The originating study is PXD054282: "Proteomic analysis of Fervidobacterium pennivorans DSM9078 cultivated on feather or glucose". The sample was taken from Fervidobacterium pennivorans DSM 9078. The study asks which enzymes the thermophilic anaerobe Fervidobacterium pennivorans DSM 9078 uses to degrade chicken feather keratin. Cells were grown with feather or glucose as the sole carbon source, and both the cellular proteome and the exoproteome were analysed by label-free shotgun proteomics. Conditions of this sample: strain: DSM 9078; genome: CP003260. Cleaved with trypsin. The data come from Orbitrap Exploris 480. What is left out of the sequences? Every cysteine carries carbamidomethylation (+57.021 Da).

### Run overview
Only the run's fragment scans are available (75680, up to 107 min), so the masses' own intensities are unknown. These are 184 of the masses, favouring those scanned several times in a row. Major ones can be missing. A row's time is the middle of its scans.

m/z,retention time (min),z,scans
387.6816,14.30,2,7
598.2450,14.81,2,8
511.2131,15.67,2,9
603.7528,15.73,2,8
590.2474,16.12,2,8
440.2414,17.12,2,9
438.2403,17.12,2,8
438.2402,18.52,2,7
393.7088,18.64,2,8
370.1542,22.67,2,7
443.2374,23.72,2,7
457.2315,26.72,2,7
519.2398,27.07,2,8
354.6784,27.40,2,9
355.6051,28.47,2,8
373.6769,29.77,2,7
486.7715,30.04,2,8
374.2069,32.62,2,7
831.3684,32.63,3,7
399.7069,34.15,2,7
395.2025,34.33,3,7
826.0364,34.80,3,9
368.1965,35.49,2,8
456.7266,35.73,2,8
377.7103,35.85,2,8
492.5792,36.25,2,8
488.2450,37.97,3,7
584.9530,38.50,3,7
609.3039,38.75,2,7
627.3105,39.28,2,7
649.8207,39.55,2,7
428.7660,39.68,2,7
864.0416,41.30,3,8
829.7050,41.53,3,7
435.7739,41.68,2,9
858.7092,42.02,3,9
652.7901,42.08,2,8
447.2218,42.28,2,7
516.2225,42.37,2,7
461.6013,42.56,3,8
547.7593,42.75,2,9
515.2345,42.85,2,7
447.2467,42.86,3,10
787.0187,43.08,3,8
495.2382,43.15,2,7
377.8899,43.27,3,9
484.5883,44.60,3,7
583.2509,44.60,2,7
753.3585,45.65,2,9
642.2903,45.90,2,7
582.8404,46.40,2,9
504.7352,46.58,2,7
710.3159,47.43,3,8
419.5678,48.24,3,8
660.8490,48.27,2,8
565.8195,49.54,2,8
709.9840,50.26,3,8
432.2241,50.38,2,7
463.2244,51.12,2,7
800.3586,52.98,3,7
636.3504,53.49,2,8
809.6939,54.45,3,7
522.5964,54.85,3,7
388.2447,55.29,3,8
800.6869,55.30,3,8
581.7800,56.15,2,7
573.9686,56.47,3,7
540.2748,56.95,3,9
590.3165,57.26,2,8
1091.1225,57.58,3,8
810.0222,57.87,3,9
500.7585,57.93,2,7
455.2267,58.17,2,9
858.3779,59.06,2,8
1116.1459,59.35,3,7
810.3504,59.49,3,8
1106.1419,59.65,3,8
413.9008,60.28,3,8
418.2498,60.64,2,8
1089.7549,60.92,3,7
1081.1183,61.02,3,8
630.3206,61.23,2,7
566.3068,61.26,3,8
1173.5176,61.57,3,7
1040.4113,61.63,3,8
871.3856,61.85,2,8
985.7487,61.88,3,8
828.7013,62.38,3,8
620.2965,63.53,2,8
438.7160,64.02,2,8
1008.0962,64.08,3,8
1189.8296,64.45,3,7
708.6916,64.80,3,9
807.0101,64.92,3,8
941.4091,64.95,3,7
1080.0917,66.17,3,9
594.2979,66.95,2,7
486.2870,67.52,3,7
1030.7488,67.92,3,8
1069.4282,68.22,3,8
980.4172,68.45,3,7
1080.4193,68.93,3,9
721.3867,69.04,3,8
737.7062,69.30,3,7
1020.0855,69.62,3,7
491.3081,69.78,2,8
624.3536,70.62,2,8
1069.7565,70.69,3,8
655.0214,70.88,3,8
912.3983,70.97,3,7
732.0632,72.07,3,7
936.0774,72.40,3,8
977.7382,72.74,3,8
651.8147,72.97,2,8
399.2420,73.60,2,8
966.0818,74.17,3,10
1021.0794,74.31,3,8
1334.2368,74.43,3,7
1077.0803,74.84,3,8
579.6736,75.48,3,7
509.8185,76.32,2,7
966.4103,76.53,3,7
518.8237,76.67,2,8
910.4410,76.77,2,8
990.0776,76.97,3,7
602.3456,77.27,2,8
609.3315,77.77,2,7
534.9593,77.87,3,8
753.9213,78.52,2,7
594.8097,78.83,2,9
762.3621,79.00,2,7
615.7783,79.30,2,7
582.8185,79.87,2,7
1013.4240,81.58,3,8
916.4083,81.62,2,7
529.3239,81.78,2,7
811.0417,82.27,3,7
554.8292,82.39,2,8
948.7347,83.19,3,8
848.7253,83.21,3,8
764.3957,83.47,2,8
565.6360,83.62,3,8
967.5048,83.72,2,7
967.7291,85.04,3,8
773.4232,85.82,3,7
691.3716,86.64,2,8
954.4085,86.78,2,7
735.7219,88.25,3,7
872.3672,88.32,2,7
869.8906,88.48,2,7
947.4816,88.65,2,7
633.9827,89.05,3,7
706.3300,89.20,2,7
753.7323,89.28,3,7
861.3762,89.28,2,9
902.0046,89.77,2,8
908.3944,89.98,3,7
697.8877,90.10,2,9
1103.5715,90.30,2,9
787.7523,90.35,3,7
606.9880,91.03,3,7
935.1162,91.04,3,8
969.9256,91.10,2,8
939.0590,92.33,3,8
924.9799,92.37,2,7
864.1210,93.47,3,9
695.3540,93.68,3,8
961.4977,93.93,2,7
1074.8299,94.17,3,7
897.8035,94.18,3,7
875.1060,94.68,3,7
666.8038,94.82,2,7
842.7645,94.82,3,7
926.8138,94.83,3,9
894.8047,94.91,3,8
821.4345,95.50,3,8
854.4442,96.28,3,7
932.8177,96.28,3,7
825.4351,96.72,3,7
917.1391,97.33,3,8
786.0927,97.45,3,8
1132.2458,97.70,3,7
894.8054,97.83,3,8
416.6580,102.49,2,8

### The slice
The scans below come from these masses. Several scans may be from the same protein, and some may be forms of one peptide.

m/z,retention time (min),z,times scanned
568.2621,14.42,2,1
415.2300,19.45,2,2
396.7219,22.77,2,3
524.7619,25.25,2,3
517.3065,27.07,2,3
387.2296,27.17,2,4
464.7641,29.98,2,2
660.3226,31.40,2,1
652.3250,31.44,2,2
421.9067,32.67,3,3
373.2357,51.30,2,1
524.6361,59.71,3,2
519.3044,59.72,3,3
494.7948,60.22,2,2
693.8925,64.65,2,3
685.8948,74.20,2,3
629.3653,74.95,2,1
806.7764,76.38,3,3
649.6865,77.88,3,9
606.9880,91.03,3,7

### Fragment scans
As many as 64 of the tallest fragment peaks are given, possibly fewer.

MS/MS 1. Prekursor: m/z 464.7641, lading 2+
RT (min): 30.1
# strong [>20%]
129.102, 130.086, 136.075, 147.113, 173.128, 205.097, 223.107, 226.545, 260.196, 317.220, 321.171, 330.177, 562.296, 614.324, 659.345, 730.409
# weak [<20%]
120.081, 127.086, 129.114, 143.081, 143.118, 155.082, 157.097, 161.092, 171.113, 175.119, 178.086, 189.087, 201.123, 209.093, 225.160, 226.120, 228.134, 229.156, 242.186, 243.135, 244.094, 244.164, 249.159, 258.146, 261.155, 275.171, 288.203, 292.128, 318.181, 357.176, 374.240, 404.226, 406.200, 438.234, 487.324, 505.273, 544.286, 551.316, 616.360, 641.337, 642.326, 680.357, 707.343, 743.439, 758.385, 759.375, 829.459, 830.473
Peak assignments: y1 +R (175.12), y4 +SAA (404.23), y5 +T (505.27), y6 +G (562.30), y7 +P (659.35), y7^2+ (330.18), y9 +GI (829.46), b2 +VG (157.10), y6-H2O (544.29), y7-H2O (641.34), y7-NH3 (642.33), y7-H2O^2+ (321.17), a2 (129.10), a3 (242.19), immonium R (129.11)
Plausible peptides:
1. VGIPGTSAAR [confident, 99%]

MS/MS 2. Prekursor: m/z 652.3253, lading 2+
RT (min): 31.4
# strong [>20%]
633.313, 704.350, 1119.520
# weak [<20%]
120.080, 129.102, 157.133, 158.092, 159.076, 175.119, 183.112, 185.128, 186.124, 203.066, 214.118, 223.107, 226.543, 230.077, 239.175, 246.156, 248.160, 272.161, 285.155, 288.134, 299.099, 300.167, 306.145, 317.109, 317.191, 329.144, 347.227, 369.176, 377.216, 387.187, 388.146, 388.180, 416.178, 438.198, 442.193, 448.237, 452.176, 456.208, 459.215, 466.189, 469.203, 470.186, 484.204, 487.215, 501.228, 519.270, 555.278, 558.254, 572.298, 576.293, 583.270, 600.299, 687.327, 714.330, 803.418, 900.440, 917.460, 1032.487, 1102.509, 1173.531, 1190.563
Peak assignments: y1 +R (175.12), y2 +A (246.16), y3 +A (317.19), y4 +M (448.24), y5 +A (519.27), y6 +G (576.29), y7 +G (633.31), y8 +A (704.35), y9 +V (803.42), y10 +N (917.46), y11 +D (1032.49), y12 +S (1119.52), y13 +A (1190.56), b2 +IA (185.13), b3 +S (272.16), b4 +D (387.19), b5 +N (501.23), b6 +V (600.30), y1-NH3 (158.09), y3-NH3 (300.17), y8-NH3 (687.33), y10-NH3 (900.44), y13-NH3 (1173.53), b4-H2O (369.18), b5-NH3 (484.20), b6-NH3 (583.27), a2 (157.13), internal AS (159.08), internal NV-CO (186.12), internal SD (203.07), internal NV (214.12), internal DN (230.08), internal NVA (285.16), internal SDN-H2O (299.10), internal SDN (317.11), internal DNV (329.14), internal ASDN (388.15), internal SDNV (416.18)
Plausible peptides:
1. IASDNVAGGAMAAR [confident, 99%]

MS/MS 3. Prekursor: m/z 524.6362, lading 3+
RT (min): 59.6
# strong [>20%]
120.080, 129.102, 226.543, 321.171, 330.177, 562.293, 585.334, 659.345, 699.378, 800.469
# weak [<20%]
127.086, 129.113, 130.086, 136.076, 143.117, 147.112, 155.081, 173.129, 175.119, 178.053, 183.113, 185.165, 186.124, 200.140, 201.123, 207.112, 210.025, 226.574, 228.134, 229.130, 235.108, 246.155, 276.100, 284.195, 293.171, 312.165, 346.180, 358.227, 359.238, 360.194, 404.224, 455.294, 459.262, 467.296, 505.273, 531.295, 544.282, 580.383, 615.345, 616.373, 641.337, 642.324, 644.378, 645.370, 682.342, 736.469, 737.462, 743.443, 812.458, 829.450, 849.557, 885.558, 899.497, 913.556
Relative to scan 1, this peptide measures about 643.37 Da heavier. Recurring here: scan 1's y1, y4, y5, y6, y7, y7^2+ and y9. Shifted by that mass: that scan's b2 to 800.47 (b8 here).
Peak assignments: y1 +R (175.12), y2 +A (246.16), y4 +SA (404.22), y5 +T (505.27), y6 +G (562.29), y7 +P (659.35), y7^2+ (330.18), y9 +GI (829.45), b2 +GK (186.12), b5 +VVM[Oxidation] (531.30), b6 +L (644.38), b7 +V (743.44), b8 +G (800.47), b9 +I (913.56), y2-NH3 (229.13), y6-H2O (544.28), y7-H2O (641.34), y7-NH3 (642.32), y7-H2O^2+ (321.17), b5-CH4SO (467.30), b6-CH4SO (580.38), b8-CH4SO (736.47), b9-CH4SO (849.56), a9 (885.56), internal PG-CO (127.09), internal PG (155.08), internal VVM[Oxidation] (346.18), internal VM[Oxidation]L (360.19), internal VVM[Oxidation]L (459.26), immonium R (129.11)
Plausible peptides:
1. GKVVM[Oxidation]LVGIPGTSAAR [confident, 99%]

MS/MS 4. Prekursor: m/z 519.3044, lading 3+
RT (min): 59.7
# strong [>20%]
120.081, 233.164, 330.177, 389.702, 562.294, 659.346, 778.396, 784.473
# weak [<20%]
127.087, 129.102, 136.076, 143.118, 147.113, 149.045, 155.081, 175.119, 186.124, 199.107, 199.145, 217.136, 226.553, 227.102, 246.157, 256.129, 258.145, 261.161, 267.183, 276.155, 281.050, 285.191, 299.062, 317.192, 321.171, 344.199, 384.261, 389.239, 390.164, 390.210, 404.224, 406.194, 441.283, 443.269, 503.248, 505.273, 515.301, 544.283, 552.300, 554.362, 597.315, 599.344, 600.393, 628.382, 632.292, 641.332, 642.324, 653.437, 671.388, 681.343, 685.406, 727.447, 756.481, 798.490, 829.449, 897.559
Relative to scan 3, this peptide measures about 16.00 Da lighter. Recurring here: that scan's y1, y2, y4, y5, y6, y7, y7^2+ and y9. Shifted by that mass: that scan's b5 to 515.30, b6 to 628.38, b7 to 727.45, b8 to 784.47, b9 to 897.56.
Peak assignments: y1 +R (175.12), y2 +A (246.16), y3 +A (317.19), y4 +S (404.22), y5 +T (505.27), y6 +G (562.29), y7 +P (659.35), y7^2+ (330.18), y9 +GI (829.45), b2 +GK (186.12), b3 +V (285.19), b4 +V (384.26), b5 +M (515.30), b6 +L (628.38), b7 +V (727.45), b8 +G (784.47), b9 +I (897.56), y6-H2O (544.28), y7-H2O (641.33), y7-NH3 (642.32), y7-H2O^2+ (321.17), b3-H2O (267.18), a6 (600.39), a8 (756.48), internal PG-CO (127.09), internal PG (155.08), internal VV (199.15), internal PGT (256.13), internal VML (344.20), internal VVML (443.27)
Plausible peptides:
1. GKVVMLVGIPGTSAAR [confident, 99%]

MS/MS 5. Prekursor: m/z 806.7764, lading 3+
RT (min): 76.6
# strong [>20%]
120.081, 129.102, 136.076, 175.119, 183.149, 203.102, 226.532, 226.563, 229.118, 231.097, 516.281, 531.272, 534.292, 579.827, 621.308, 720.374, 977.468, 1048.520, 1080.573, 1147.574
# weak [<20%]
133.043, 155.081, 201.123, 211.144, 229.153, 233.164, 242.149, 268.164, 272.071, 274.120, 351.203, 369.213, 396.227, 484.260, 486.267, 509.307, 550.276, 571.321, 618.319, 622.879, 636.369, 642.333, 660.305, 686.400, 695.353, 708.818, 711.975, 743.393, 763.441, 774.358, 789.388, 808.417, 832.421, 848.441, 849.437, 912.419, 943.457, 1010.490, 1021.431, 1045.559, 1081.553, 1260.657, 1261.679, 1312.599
Peak assignments: y1 +R (175.12), y4 +NFN (550.28), y5 +A (621.31), y6 +V (720.37), y7 +Q (848.44), y8 +E (977.47), y9 +A (1048.52), y10 +V (1147.57), y11 +L (1260.66), b2 +TE (231.10), b6 (763.44), b10^2+ (579.83), b11^2+ +L (636.37), b10-NH3^2+ (571.32), a2 (203.10), internal PGI (268.16), internal PGIQL (509.31), immonium F (120.08), immonium Y (136.08), y7 isotope (849.44)
Plausible peptides:
1. TELKKYPGIQLVAEQVANFNR [confident, 99%]

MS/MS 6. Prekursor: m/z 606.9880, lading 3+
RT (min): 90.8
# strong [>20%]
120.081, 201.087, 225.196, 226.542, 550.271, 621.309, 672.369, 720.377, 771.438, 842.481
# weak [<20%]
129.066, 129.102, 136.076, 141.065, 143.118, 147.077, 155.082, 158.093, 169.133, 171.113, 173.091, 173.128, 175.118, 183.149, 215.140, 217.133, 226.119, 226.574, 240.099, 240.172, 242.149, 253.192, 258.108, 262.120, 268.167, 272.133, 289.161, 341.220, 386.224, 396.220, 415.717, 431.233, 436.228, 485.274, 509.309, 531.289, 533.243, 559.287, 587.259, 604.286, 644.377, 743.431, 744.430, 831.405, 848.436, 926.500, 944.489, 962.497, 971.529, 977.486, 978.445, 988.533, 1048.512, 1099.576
Compared with scan 5, this peptide measures about 599.37 Da lighter. Recurring here: that scan's y1, y4, y5, y6, y7, y8 and y9.
Peak assignments: y1 +R (175.12), y2 +N (289.16), y3 +F (436.23), y4 +N (550.27), y5 +A (621.31), y6 +V (720.38), y7 +Q (848.44), y8 +E (977.49), y9 +A (1048.51), b4 (431.23), b5 +Q (559.29), b6 +L (672.37), b7 +V (771.44), b8 +A (842.48), b9 +E (971.53), b10 +Q (1099.58), y1-NH3 (158.09), y2-NH3 (272.13), y4-NH3 (533.24), y5-NH3 (604.29), y7-NH3 (831.41), a5 (531.29), a6 (644.38), internal GI-CO (143.12), internal PG (155.08), internal GI (171.11), internal AE-CO (173.09), internal AE (201.09), internal EQ-H2O (240.10), internal IQ (242.15), internal EQ (258.11), internal NF (262.12), internal PGI (268.17), internal QLV (341.22), internal PGIQ (396.22), internal PGIQL (509.31), immonium F (120.08), immonium Y (136.08)
Plausible peptides:
1. YPGIQLVAEQVANFNR [confident, 98%]

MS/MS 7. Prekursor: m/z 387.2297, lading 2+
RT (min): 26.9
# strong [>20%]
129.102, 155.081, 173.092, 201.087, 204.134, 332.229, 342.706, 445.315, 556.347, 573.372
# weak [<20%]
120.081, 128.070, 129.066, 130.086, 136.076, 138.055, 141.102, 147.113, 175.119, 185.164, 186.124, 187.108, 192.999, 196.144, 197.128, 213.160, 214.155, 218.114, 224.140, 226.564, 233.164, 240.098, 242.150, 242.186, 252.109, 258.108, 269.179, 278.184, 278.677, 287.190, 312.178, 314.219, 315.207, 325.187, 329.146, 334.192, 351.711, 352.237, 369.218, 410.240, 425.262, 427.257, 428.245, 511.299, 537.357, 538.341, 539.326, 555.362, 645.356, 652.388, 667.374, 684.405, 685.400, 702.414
Peak assignments: y1 +K (147.11), y2 +G (204.13), y3 +K (332.23), y4 +L (445.32), y5 +Q (573.37), y5^2+ (287.19), y6 +E (702.41), y6^2+ (351.71), b2 +AE (201.09), b3 +Q (329.15), y1-H2O (129.10), y1-NH3 (130.09), y2-H2O (186.12), y2-NH3 (187.11), y3-H2O (314.22), y3-NH3 (315.21), y5-NH3 (556.35), y5-NH3^2+ (278.68), y6-H2O (684.41), y6-H2O^2+ (342.71), a2 (173.09), internal QL-CO (214.16), internal EQ-H2O (240.10), internal QL (242.15), internal LK (242.19), internal EQ (258.11)
Plausible peptides:
1. AEQLKGK [confident, 99%]

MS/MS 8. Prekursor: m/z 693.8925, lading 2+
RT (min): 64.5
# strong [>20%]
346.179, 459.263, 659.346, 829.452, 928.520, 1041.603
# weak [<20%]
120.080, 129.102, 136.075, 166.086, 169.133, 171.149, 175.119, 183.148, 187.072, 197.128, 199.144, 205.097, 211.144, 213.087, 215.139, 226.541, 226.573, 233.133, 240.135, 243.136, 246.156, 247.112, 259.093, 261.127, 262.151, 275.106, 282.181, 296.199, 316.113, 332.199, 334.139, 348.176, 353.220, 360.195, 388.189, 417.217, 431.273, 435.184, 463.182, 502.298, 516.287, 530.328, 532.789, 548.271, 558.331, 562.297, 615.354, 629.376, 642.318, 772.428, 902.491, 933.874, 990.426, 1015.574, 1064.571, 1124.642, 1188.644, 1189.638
Against scan 3, the neutral mass is about 185.12 Da lighter. Recurring here: scan 3's y1, y2, y6, y7 and y9. Moved by the same mass: that scan's b5 to 346.18 (b3 here), b6 to 459.26 (b4 here), b7 to 558.33 (b5 here), b8 to 615.35 (b6 here).
Peak assignments: y1 +R (175.12), y2 +A (246.16), y6 (562.30), y7 +P (659.35), y8 +I (772.43), y9 +G (829.45), y10 +V (928.52), y11 +L (1041.60), y12 +M[Oxidation] (1188.64), b2 +VV (199.14), b3 +M[Oxidation] (346.18), b4 +L (459.26), b5 +V (558.33), b6 +G (615.35), y7-NH3 (642.32), y12-CH4SO (1124.64), b3-CH4SO (282.18), a2 (171.15), internal IP-CO (183.15), internal IP (211.14), internal M[Oxidation]L-CO (233.13), internal VM[Oxidation] (247.11), internal M[Oxidation]L (261.13), internal VM[Oxidation]L (360.20), internal M[Oxidation]LVG (417.22), y12 isotope (1189.64)
Plausible peptides:
1. VVM[Oxidation]LVGIPGTSAAR [confident, 99%]

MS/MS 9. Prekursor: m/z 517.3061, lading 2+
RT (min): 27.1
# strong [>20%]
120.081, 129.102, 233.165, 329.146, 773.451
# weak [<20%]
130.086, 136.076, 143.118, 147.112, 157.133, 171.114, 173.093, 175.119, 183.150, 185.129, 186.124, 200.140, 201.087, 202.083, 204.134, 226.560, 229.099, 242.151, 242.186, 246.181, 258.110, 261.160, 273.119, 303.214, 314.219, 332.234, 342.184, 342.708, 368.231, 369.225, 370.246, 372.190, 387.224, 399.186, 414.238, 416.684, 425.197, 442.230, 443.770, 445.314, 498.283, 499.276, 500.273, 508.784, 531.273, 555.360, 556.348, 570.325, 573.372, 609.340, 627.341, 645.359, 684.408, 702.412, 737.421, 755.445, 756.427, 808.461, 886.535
Against scan 7, the neutral mass is about 260.15 Da heavier. Recurring here: scan 7's y1, y2, y3, y4, y5 and y6.
Peak assignments: y1 +K (147.11), y2 +G (204.13), y3 +K (332.23), y4 +L (445.31), y5 +Q (573.37), y6 +E (702.41), y7 +A (773.45), y7^2+ (387.22), y8 +I (886.54), y8^2+ (443.77), b2 +FI (261.16), y1-H2O (129.10), y1-NH3 (130.09), y2-H2O (186.12), y3-H2O (314.22), y5-NH3 (556.35), y6-H2O (684.41), y6-H2O^2+ (342.71), y7-H2O (755.45), y7-NH3 (756.43), a2 (233.17), internal IA-CO (157.13), internal AE-CO (173.09), internal IA (185.13), internal AE (201.09), internal QL (242.15), internal LK (242.19), internal EQ (258.11), internal AEQ (329.15), internal QLK (370.25), internal IAEQ (442.23), immonium F (120.08)
Plausible peptides:
1. FIAEQLKGK [confident, 99%]

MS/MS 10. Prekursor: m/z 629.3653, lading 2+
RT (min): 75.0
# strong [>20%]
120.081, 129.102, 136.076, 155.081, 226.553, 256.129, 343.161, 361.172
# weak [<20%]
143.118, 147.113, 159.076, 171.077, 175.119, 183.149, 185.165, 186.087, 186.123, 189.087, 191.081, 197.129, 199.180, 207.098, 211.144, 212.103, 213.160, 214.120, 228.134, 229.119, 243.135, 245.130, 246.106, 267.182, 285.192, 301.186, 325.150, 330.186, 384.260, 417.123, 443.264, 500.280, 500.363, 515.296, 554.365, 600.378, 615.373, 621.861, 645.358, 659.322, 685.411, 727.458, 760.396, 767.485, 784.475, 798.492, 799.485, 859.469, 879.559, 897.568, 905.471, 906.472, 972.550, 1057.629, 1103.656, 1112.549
Against scan 4, this peptide measures about 298.18 Da lighter. Recurring here: scan 4's b2, b3, b4, b5, b7 and b8. Shifted by that mass: that scan's y5 to 207.10 (y2 here), y7 to 361.17 (y4 here).
Peak assignments: y2 +TS (207.10), y4 +PG (361.17), b2 +GK (186.12), b3 +V (285.19), b4 +V (384.26), b5 +M (515.30), b7 +LV (727.46), b8 +G (784.48), y2-H2O (189.09), y3-H2O (246.11), y4-H2O (343.16), b3-H2O (267.18), internal PGT (256.13), internal VVM (330.19)
Plausible peptides:
1. GKVVMLVGIPGTS [confident, 99%]

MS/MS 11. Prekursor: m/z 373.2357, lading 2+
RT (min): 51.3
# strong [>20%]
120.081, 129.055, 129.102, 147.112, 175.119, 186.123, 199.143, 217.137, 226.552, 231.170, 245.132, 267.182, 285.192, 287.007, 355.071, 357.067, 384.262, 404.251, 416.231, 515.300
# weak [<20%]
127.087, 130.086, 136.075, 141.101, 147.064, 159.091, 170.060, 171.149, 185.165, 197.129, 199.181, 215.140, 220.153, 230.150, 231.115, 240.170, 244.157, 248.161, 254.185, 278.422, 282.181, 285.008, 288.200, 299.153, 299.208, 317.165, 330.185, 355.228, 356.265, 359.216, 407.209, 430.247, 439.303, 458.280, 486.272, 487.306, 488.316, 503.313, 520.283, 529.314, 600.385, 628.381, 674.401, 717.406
Relative to scan 10, this peptide measures about 512.26 Da lighter. Shared peaks include scan 10's b2, b3, b4 and b5.
Peak assignments: y2 +LV (231.17), b2 +GK (186.12), b3 +V (285.19), b4 +V (384.26), b5 +M (515.30), b6 +L (628.38), b3-H2O (267.18), a4 (356.27), a5 (487.31)
Plausible peptides:
1. GKVVMLV [fairly confident, 95%]

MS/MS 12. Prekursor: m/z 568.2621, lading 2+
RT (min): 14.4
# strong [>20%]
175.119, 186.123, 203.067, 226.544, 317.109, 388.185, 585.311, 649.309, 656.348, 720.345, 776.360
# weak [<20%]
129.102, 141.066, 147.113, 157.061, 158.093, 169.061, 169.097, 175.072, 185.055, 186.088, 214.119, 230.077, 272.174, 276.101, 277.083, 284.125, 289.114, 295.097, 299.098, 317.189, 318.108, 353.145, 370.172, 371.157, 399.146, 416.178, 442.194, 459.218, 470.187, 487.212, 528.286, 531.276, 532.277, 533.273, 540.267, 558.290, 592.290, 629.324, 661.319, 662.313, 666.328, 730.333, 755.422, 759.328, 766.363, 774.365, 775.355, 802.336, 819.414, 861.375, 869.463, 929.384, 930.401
Peak assignments: y1 +R (175.12), y6 (592.29), y7 +G (649.31), y8 +A (720.35), y9 +V (819.41), b2 +SD (203.07), b3 +N (317.11), b4 +V (416.18), b5 +A (487.21), y1-NH3 (158.09), y6-CH4SO (528.29), y7-CH4SO (585.31), y8-CH4SO (656.35), y10-CH4SO (869.46), b2-H2O (185.06), b3-H2O (299.10), b5-NH3 (470.19), a2 (175.07), a3 (289.11), a4 (388.19), a5 (459.22), internal AGG (186.09), internal GAM[Oxidation] (276.10)
Plausible peptides:
1. SDNVAGGAM[Oxidation]AAR [confident, 99%]

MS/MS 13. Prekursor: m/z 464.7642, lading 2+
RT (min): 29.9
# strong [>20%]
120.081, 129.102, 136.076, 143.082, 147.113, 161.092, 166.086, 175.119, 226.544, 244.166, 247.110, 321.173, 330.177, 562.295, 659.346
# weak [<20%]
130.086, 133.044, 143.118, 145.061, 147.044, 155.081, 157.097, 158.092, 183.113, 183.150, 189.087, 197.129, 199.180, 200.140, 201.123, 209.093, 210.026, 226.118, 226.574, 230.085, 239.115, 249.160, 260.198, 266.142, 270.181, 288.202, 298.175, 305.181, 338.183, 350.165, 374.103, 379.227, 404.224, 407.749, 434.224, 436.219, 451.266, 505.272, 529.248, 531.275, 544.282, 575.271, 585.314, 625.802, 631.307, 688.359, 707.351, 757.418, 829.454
The same precursor as scan 1 and at about the same time. Recurring here: scan 1's b2, y1, y4, y5, y6, y7, y7^2+ and y9.
Peak assignments: y1 +R (175.12), y4 +SAA (404.22), y5 +T (505.27), y6 +G (562.30), y7 +P (659.35), y7^2+ (330.18), y9 +GI (829.45), b2 +VG (157.10), b3 +I (270.18), y1-NH3 (158.09), y6-H2O (544.28), y7-H2O^2+ (321.17), a2 (129.10)
Plausible peptides:
1. VGIPGTSAAR [confident, 99%]

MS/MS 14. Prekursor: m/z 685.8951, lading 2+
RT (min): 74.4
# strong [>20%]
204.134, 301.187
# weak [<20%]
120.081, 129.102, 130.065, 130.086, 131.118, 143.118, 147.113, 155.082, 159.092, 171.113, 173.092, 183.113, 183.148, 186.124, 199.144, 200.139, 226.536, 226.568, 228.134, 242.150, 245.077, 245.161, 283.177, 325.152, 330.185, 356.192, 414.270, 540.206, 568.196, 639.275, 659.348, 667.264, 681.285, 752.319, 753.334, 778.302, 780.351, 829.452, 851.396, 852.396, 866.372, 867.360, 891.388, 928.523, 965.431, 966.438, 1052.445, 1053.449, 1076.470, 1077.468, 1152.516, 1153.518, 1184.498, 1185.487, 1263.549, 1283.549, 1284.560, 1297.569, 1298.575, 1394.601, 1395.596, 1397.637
Against scan 8, this peptide measures about 15.99 Da lighter. The peaks in common include that scan's b2, y7, y9 and y10. Moved by the same mass: that scan's b3 to 330.19.
Peak assignments: y7 (659.35), y9 +GI (829.45), y10 +V (928.52), b2 +VV (199.14), b3 +M (330.19)
Plausible peptides:
1. VVMLVGIPGTSAAR [fairly confident, 90%]

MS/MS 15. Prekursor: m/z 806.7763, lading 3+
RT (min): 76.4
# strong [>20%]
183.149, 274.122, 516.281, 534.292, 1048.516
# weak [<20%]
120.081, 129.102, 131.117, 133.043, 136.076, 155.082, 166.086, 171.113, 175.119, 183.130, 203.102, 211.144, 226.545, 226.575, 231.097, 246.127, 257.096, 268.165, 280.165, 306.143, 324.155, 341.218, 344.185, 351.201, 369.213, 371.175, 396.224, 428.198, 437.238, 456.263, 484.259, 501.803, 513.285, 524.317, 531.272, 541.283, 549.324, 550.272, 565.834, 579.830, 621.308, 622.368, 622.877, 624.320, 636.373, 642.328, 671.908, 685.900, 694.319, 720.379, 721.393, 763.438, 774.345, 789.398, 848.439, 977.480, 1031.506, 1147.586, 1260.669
The same precursor as scan 5 and at about the same time. Shared peaks include that scan's y4, y5, y6, y7, y8, y9, y10 and y11.
Peak assignments: y1 +R (175.12), y4 +NFN (550.27), y5 +A (621.31), y6 +V (720.38), y7 +Q (848.44), y8 +E (977.48), y9 +A (1048.52), y10 +V (1147.59), y11 +L (1260.67), b2 +TE (231.10), b3 +L (344.19), b6 +KKY (763.44), b10^2+ (579.83), b11^2+ +L (636.37), b12^2+ +V (685.90), a2 (203.10), internal PGI (268.17), internal QLV (341.22), internal PGIQ (396.22), immonium F (120.08), immonium Y (136.08)
Plausible peptides:
1. TELKKYPGIQLVAEQVANFNR [confident, 99%]

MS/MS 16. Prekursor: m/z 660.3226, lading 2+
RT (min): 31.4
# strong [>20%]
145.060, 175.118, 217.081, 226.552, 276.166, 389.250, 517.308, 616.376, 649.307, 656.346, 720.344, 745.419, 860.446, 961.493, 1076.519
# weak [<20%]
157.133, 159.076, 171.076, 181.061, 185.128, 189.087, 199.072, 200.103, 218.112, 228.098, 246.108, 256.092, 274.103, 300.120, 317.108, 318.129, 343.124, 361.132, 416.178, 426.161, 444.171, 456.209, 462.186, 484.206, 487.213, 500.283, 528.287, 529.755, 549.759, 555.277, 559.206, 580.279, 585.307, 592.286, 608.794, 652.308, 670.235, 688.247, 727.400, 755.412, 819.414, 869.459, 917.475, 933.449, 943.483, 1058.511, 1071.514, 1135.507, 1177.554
Against scan 2, this peptide measures about 15.99 Da heavier. Shared peaks include scan 2's b2 and y1. Shifted by that mass: that scan's y6 to 592.29, y7 to 649.31, y8 to 720.34, y9 to 819.41, y10 to 933.45.
Peak assignments: y1 +R (175.12), y6 (592.29), y7 +G (649.31), y8 +A (720.34), y9 +V (819.41), y10 +N (933.45), y12 +SD (1135.51), b2 +IA (185.13), y6-CH4SO (528.29), y7-CH4SO (585.31), y8-CH4SO (656.35), y9-CH4SO (755.41), y10-CH4SO (869.46), y12-CH4SO (1071.51), b5-NH3 (484.21), a2 (157.13)
Plausible peptides:
1. IASDNVAGGAM[Oxidation]AAR [fairly confident, 90%]

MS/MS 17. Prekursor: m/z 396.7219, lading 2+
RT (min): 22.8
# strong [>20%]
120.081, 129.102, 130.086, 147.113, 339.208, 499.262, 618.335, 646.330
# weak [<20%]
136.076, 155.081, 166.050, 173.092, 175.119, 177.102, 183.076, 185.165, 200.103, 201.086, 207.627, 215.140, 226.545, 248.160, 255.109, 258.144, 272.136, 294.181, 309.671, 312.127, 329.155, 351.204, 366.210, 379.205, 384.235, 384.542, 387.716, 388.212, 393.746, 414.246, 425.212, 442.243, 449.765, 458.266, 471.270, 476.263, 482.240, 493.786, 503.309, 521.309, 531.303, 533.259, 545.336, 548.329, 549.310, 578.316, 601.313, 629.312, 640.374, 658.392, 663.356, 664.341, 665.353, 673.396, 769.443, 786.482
Peak assignments: y1 +K (147.11), y2 +F (294.18), y3 +G (351.20), y5 +GL (521.31), y6^2+ +R (339.21), b2 +DR (272.14), b3 +G (329.16), b4 +L (442.24), b5 +G (499.26), b6 +F (646.33), y1-H2O (129.10), y1-NH3 (130.09), b2-NH3 (255.11), b3-NH3 (312.13), b4-NH3 (425.21), b5-NH3 (482.24), b6-NH3 (629.31), a4 (414.25), a5 (471.27), a6 (618.34), precursor-H2O^2+ (387.72), precursor-NH3^2+ (388.21), internal RGLG (384.24), immonium F (120.08)
Plausible peptides:
1. DRGLGFK [confident, 99%]

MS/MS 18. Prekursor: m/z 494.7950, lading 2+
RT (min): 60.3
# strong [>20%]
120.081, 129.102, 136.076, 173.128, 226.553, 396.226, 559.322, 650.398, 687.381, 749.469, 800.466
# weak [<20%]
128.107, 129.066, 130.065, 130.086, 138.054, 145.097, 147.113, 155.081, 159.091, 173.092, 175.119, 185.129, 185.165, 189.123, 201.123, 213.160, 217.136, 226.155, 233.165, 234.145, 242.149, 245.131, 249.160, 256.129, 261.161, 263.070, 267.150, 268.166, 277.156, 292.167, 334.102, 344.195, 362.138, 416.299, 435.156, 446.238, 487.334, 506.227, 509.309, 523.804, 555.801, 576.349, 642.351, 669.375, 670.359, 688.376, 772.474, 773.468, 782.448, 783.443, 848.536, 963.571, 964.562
Peak assignments: y2 +VA (189.12), b2 +KY (292.17), b4 +PG (446.24), b5 +I (559.32), b6 +Q (687.38), b6^2+ (344.20), b7 +L (800.47), b6-H2O (669.38), b6-NH3 (670.36), b7-H2O (782.45), b7-NH3 (783.44), a7 (772.47), internal PGI (268.17), internal PGIQ (396.23), internal PGIQL (509.31), immonium Y (136.08)
Plausible peptides:
1. KYPGIQLVA [confident, 98%]

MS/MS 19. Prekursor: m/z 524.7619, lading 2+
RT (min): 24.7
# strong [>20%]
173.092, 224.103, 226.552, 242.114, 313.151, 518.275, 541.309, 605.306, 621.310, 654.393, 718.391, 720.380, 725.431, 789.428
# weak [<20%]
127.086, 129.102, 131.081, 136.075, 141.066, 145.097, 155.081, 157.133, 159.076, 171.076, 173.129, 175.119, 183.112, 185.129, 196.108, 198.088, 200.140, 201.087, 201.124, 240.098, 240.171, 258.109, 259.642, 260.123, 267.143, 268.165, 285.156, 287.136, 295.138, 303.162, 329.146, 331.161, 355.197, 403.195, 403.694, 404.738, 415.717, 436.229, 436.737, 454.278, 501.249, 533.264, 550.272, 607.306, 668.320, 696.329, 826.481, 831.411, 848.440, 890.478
Relative to scan 6, this peptide measures about 770.43 Da lighter. The peaks in common include scan 6's y1, y3, y4, y5, y6 and y7. Moved by the same mass: scan 6's b10 to 329.15 (b3 here).
Peak assignments: y1 +R (175.12), y3 +FN (436.23), y4 +N (550.27), y5 +A (621.31), y6 +V (720.38), y7 +Q (848.44), b2 +AE (201.09), b3 +Q (329.15), y7-NH3 (831.41), a2 (173.09)
Plausible peptides:
1. AEQVANFNR [confident, 99%]

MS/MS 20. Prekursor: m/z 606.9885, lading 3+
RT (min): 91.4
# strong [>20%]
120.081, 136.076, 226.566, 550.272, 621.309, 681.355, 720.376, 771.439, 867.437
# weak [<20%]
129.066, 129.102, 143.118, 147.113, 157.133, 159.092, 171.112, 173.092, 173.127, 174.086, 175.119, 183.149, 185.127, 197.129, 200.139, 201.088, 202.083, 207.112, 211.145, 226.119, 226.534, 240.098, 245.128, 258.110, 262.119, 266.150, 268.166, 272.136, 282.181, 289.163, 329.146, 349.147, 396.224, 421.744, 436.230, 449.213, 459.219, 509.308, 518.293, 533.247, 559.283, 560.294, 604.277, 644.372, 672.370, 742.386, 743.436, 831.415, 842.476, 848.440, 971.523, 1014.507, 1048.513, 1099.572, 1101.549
The same precursor as scan 6. The peaks in common include scan 6's y1, y2, y3, y4, y5, y6, y7 and y9.
Peak assignments: y1 +R (175.12), y2 +N (289.16), y3 +F (436.23), y4 +N (550.27), y5 +A (621.31), y6 +V (720.38), y7 +Q (848.44), y9 +AE (1048.51), b5 (559.28), b6 +L (672.37), b7 +V (771.44), b8 +A (842.48), b9 +E (971.52), b10 +Q (1099.57), y2-NH3 (272.14), y4-NH3 (533.25), y5-NH3 (604.28), y7-NH3 (831.42), a6 (644.37), internal GI-CO (143.12), internal GI (171.11), internal AE-CO (173.09), internal AE (201.09), internal EQ-H2O (240.10), internal EQ (258.11), internal NF (262.12), internal PGI (268.17), internal AEQ (329.15), internal PGIQ (396.22), internal PGIQL (509.31), immonium F (120.08), immonium Y (136.08)
Plausible peptides:
1. YPGIQLVAEQVANFNR [confident, 99%]

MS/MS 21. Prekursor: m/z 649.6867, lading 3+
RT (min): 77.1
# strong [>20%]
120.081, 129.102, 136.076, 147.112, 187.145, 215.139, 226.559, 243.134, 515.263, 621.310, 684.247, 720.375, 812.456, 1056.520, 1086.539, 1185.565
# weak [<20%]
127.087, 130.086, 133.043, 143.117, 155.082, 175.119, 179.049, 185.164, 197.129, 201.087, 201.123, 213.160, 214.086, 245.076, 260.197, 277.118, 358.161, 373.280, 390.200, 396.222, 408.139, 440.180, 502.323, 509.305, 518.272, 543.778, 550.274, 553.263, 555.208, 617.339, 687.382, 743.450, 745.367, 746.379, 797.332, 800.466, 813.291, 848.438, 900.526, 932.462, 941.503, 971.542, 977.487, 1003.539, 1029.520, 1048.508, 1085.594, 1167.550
Relative to scan 20, this peptide measures about 128.09 Da heavier. Shared peaks include scan 20's y1, y4, y5, y6, y7 and y9. Shifted by that mass: scan 20's b5 to 687.38 (b6 here), b6 to 800.47 (b7 here).
Peak assignments: y1 +R (175.12), y4 +NFN (550.27), y5 +A (621.31), y6 +V (720.38), y7 +Q (848.44), y8 +E (977.49), y9 +A (1048.51), b6 (687.38), b7 +L (800.47), immonium F (120.08), immonium Y (136.08)
Plausible peptides:
1. KYPGIQLVAEQVANFNR [confident, 99%]
Probably mixed in: IEDEYFEIIK, 2+, precursor 649.83. Ions: y1 (147.11), b2 (243.13), y2 (260.20), b3 (358.16), y3 (373.28), y4 (502.32), b6 (797.33), y6 (812.46), y7 (941.50), y8 (1056.52), y9 (1185.57)

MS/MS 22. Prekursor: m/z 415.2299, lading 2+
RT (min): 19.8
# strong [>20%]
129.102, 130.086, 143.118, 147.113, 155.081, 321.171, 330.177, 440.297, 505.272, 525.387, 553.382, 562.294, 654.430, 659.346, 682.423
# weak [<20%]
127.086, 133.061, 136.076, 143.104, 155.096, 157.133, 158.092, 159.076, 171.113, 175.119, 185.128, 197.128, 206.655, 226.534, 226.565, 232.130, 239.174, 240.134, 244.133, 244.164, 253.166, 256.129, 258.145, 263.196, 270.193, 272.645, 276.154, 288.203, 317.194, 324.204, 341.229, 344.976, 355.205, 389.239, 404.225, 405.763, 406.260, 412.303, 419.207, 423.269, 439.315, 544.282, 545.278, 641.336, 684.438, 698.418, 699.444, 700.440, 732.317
Against scan 1, this peptide measures about 99.07 Da lighter. The peaks in common include that scan's y1, y4, y5, y6, y7 and y7^2+.
Peak assignments: y1 +R (175.12), y3 +AA (317.19), y4 +S (404.23), y5 +T (505.27), y6 +G (562.29), y7 +P (659.35), y7^2+ (330.18), b2 +GI (171.11), y1-NH3 (158.09), y5-H2O^2+ (244.13), y6-H2O (544.28), y6-H2O^2+ (272.65), y7-H2O (641.34), y7-H2O^2+ (321.17), a2 (143.12), internal PG-CO (127.09), internal PG (155.08), internal GT (159.08), internal PGT (256.13)
Plausible peptides:
1. GIPGTSAAR [confident, 99%]

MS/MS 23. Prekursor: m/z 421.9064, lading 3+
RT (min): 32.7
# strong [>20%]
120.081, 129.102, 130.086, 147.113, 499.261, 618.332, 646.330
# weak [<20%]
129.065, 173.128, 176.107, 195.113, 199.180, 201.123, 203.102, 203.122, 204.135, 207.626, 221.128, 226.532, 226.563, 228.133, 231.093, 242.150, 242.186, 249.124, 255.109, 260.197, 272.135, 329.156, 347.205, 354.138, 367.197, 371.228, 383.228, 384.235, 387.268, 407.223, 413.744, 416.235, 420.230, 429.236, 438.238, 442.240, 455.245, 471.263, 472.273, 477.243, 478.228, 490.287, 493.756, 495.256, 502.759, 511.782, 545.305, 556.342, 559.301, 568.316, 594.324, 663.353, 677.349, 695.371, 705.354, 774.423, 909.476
Against scan 17, this peptide measures about 471.27 Da heavier. Recurring here: scan 17's b2, b3, b4, b5, b6 and y1.
Peak assignments: y1 +K (147.11), y2 +L (260.20), y4 +TE (490.29), y6^2+ +FK (383.23), b2 +DR (272.14), b3 +G (329.16), b4 +L (442.24), b5 +G (499.26), b6 +F (646.33), b7 +K (774.42), b8^2+ +T (438.24), b9^2+ +E (502.76), b10^2+ +L (559.30), y1-H2O (129.10), y1-NH3 (130.09), y2-H2O (242.19), y3-H2O (371.23), y4-H2O (472.27), b2-NH3 (255.11), b8-H2O^2+ (429.24), b9-H2O^2+ (493.76), a5 (471.26), a6 (618.33), precursor-NH3^3+ (416.24), internal GLG (228.13), internal RGLG (384.24), immonium F (120.08)
Plausible peptides:
1. DRGLGFKTELK [confident, 99%]
Probably mixed in: FTVQYGK, 2+, precursor 421.72. Ions: y2 (204.14), b2 (249.12), y3 (367.20), y4 (495.26), y5 (594.32), y6 (695.37)

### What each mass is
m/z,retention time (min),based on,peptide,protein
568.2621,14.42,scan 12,SDNVAGGAM[Oxidation]AAR,"Monosaccharide ABC transporter substrate-binding protein, CUT2 family (H9U9W4)"
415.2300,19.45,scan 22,GIPGTSAAR,"Monosaccharide ABC transporter substrate-binding protein, CUT2 family (H9U9W4)"
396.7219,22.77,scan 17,DRGLGFK,"Monosaccharide ABC transporter substrate-binding protein, CUT2 family (H9U9W4)"
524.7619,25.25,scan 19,AEQVANFNR,"Monosaccharide ABC transporter substrate-binding protein, CUT2 family (H9U9W4)"
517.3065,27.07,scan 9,FIAEQLKGK,"Monosaccharide ABC transporter substrate-binding protein, CUT2 family (H9U9W4)"
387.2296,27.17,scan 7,AEQLKGK,"Monosaccharide ABC transporter substrate-binding protein, CUT2 family (H9U9W4)"
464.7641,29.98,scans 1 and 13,VGIPGTSAAR,"Monosaccharide ABC transporter substrate-binding protein, CUT2 family (H9U9W4)"
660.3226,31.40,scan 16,IASDNVAGGAM[Oxidation]AAR,"Monosaccharide ABC transporter substrate-binding protein, CUT2 family (H9U9W4)"
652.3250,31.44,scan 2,IASDNVAGGAMAAR,"Monosaccharide ABC transporter substrate-binding protein, CUT2 family (H9U9W4)"
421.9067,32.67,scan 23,DRGLGFKTELK,"Monosaccharide ABC transporter substrate-binding protein, CUT2 family (H9U9W4)"
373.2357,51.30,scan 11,GKVVMLV,"Monosaccharide ABC transporter substrate-binding protein, CUT2 family (H9U9W4)"
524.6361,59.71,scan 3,GKVVM[Oxidation]LVGIPGTSAAR,"Monosaccharide ABC transporter substrate-binding protein, CUT2 family (H9U9W4)"
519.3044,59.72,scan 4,GKVVMLVGIPGTSAAR,"Monosaccharide ABC transporter substrate-binding protein, CUT2 family (H9U9W4)"
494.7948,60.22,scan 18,KYPGIQLVA,"Monosaccharide ABC transporter substrate-binding protein, CUT2 family (H9U9W4)"
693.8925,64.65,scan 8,VVM[Oxidation]LVGIPGTSAAR,"Monosaccharide ABC transporter substrate-binding protein, CUT2 family (H9U9W4)"
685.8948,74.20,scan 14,VVMLVGIPGTSAAR,"Monosaccharide ABC transporter substrate-binding protein, CUT2 family (H9U9W4)"
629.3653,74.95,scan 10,GKVVMLVGIPGTS,"Monosaccharide ABC transporter substrate-binding protein, CUT2 family (H9U9W4)"
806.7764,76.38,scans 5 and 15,TELKKYPGIQLVAEQVANFNR,"Monosaccharide ABC transporter substrate-binding protein, CUT2 family (H9U9W4)"
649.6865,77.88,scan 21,KYPGIQLVAEQVANFNR,"Monosaccharide ABC transporter substrate-binding protein, CUT2 family (H9U9W4)"
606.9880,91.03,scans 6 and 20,YPGIQLVAEQVANFNR,"Monosaccharide ABC transporter substrate-binding protein, CUT2 family (H9U9W4)"

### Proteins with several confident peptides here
- Scans 1, 2, 3, 4, 5, 6, 7, 8, 9, 10, 11, 12, 13, 14, 15, 16, 17, 18, 19, 20, 21, 22 and 23: 17 peptides of Monosaccharide ABC transporter substrate-binding protein, CUT2 family (Ferpe_0154, H9U9W4). These scans cover residues 119-185 of its 290 residues.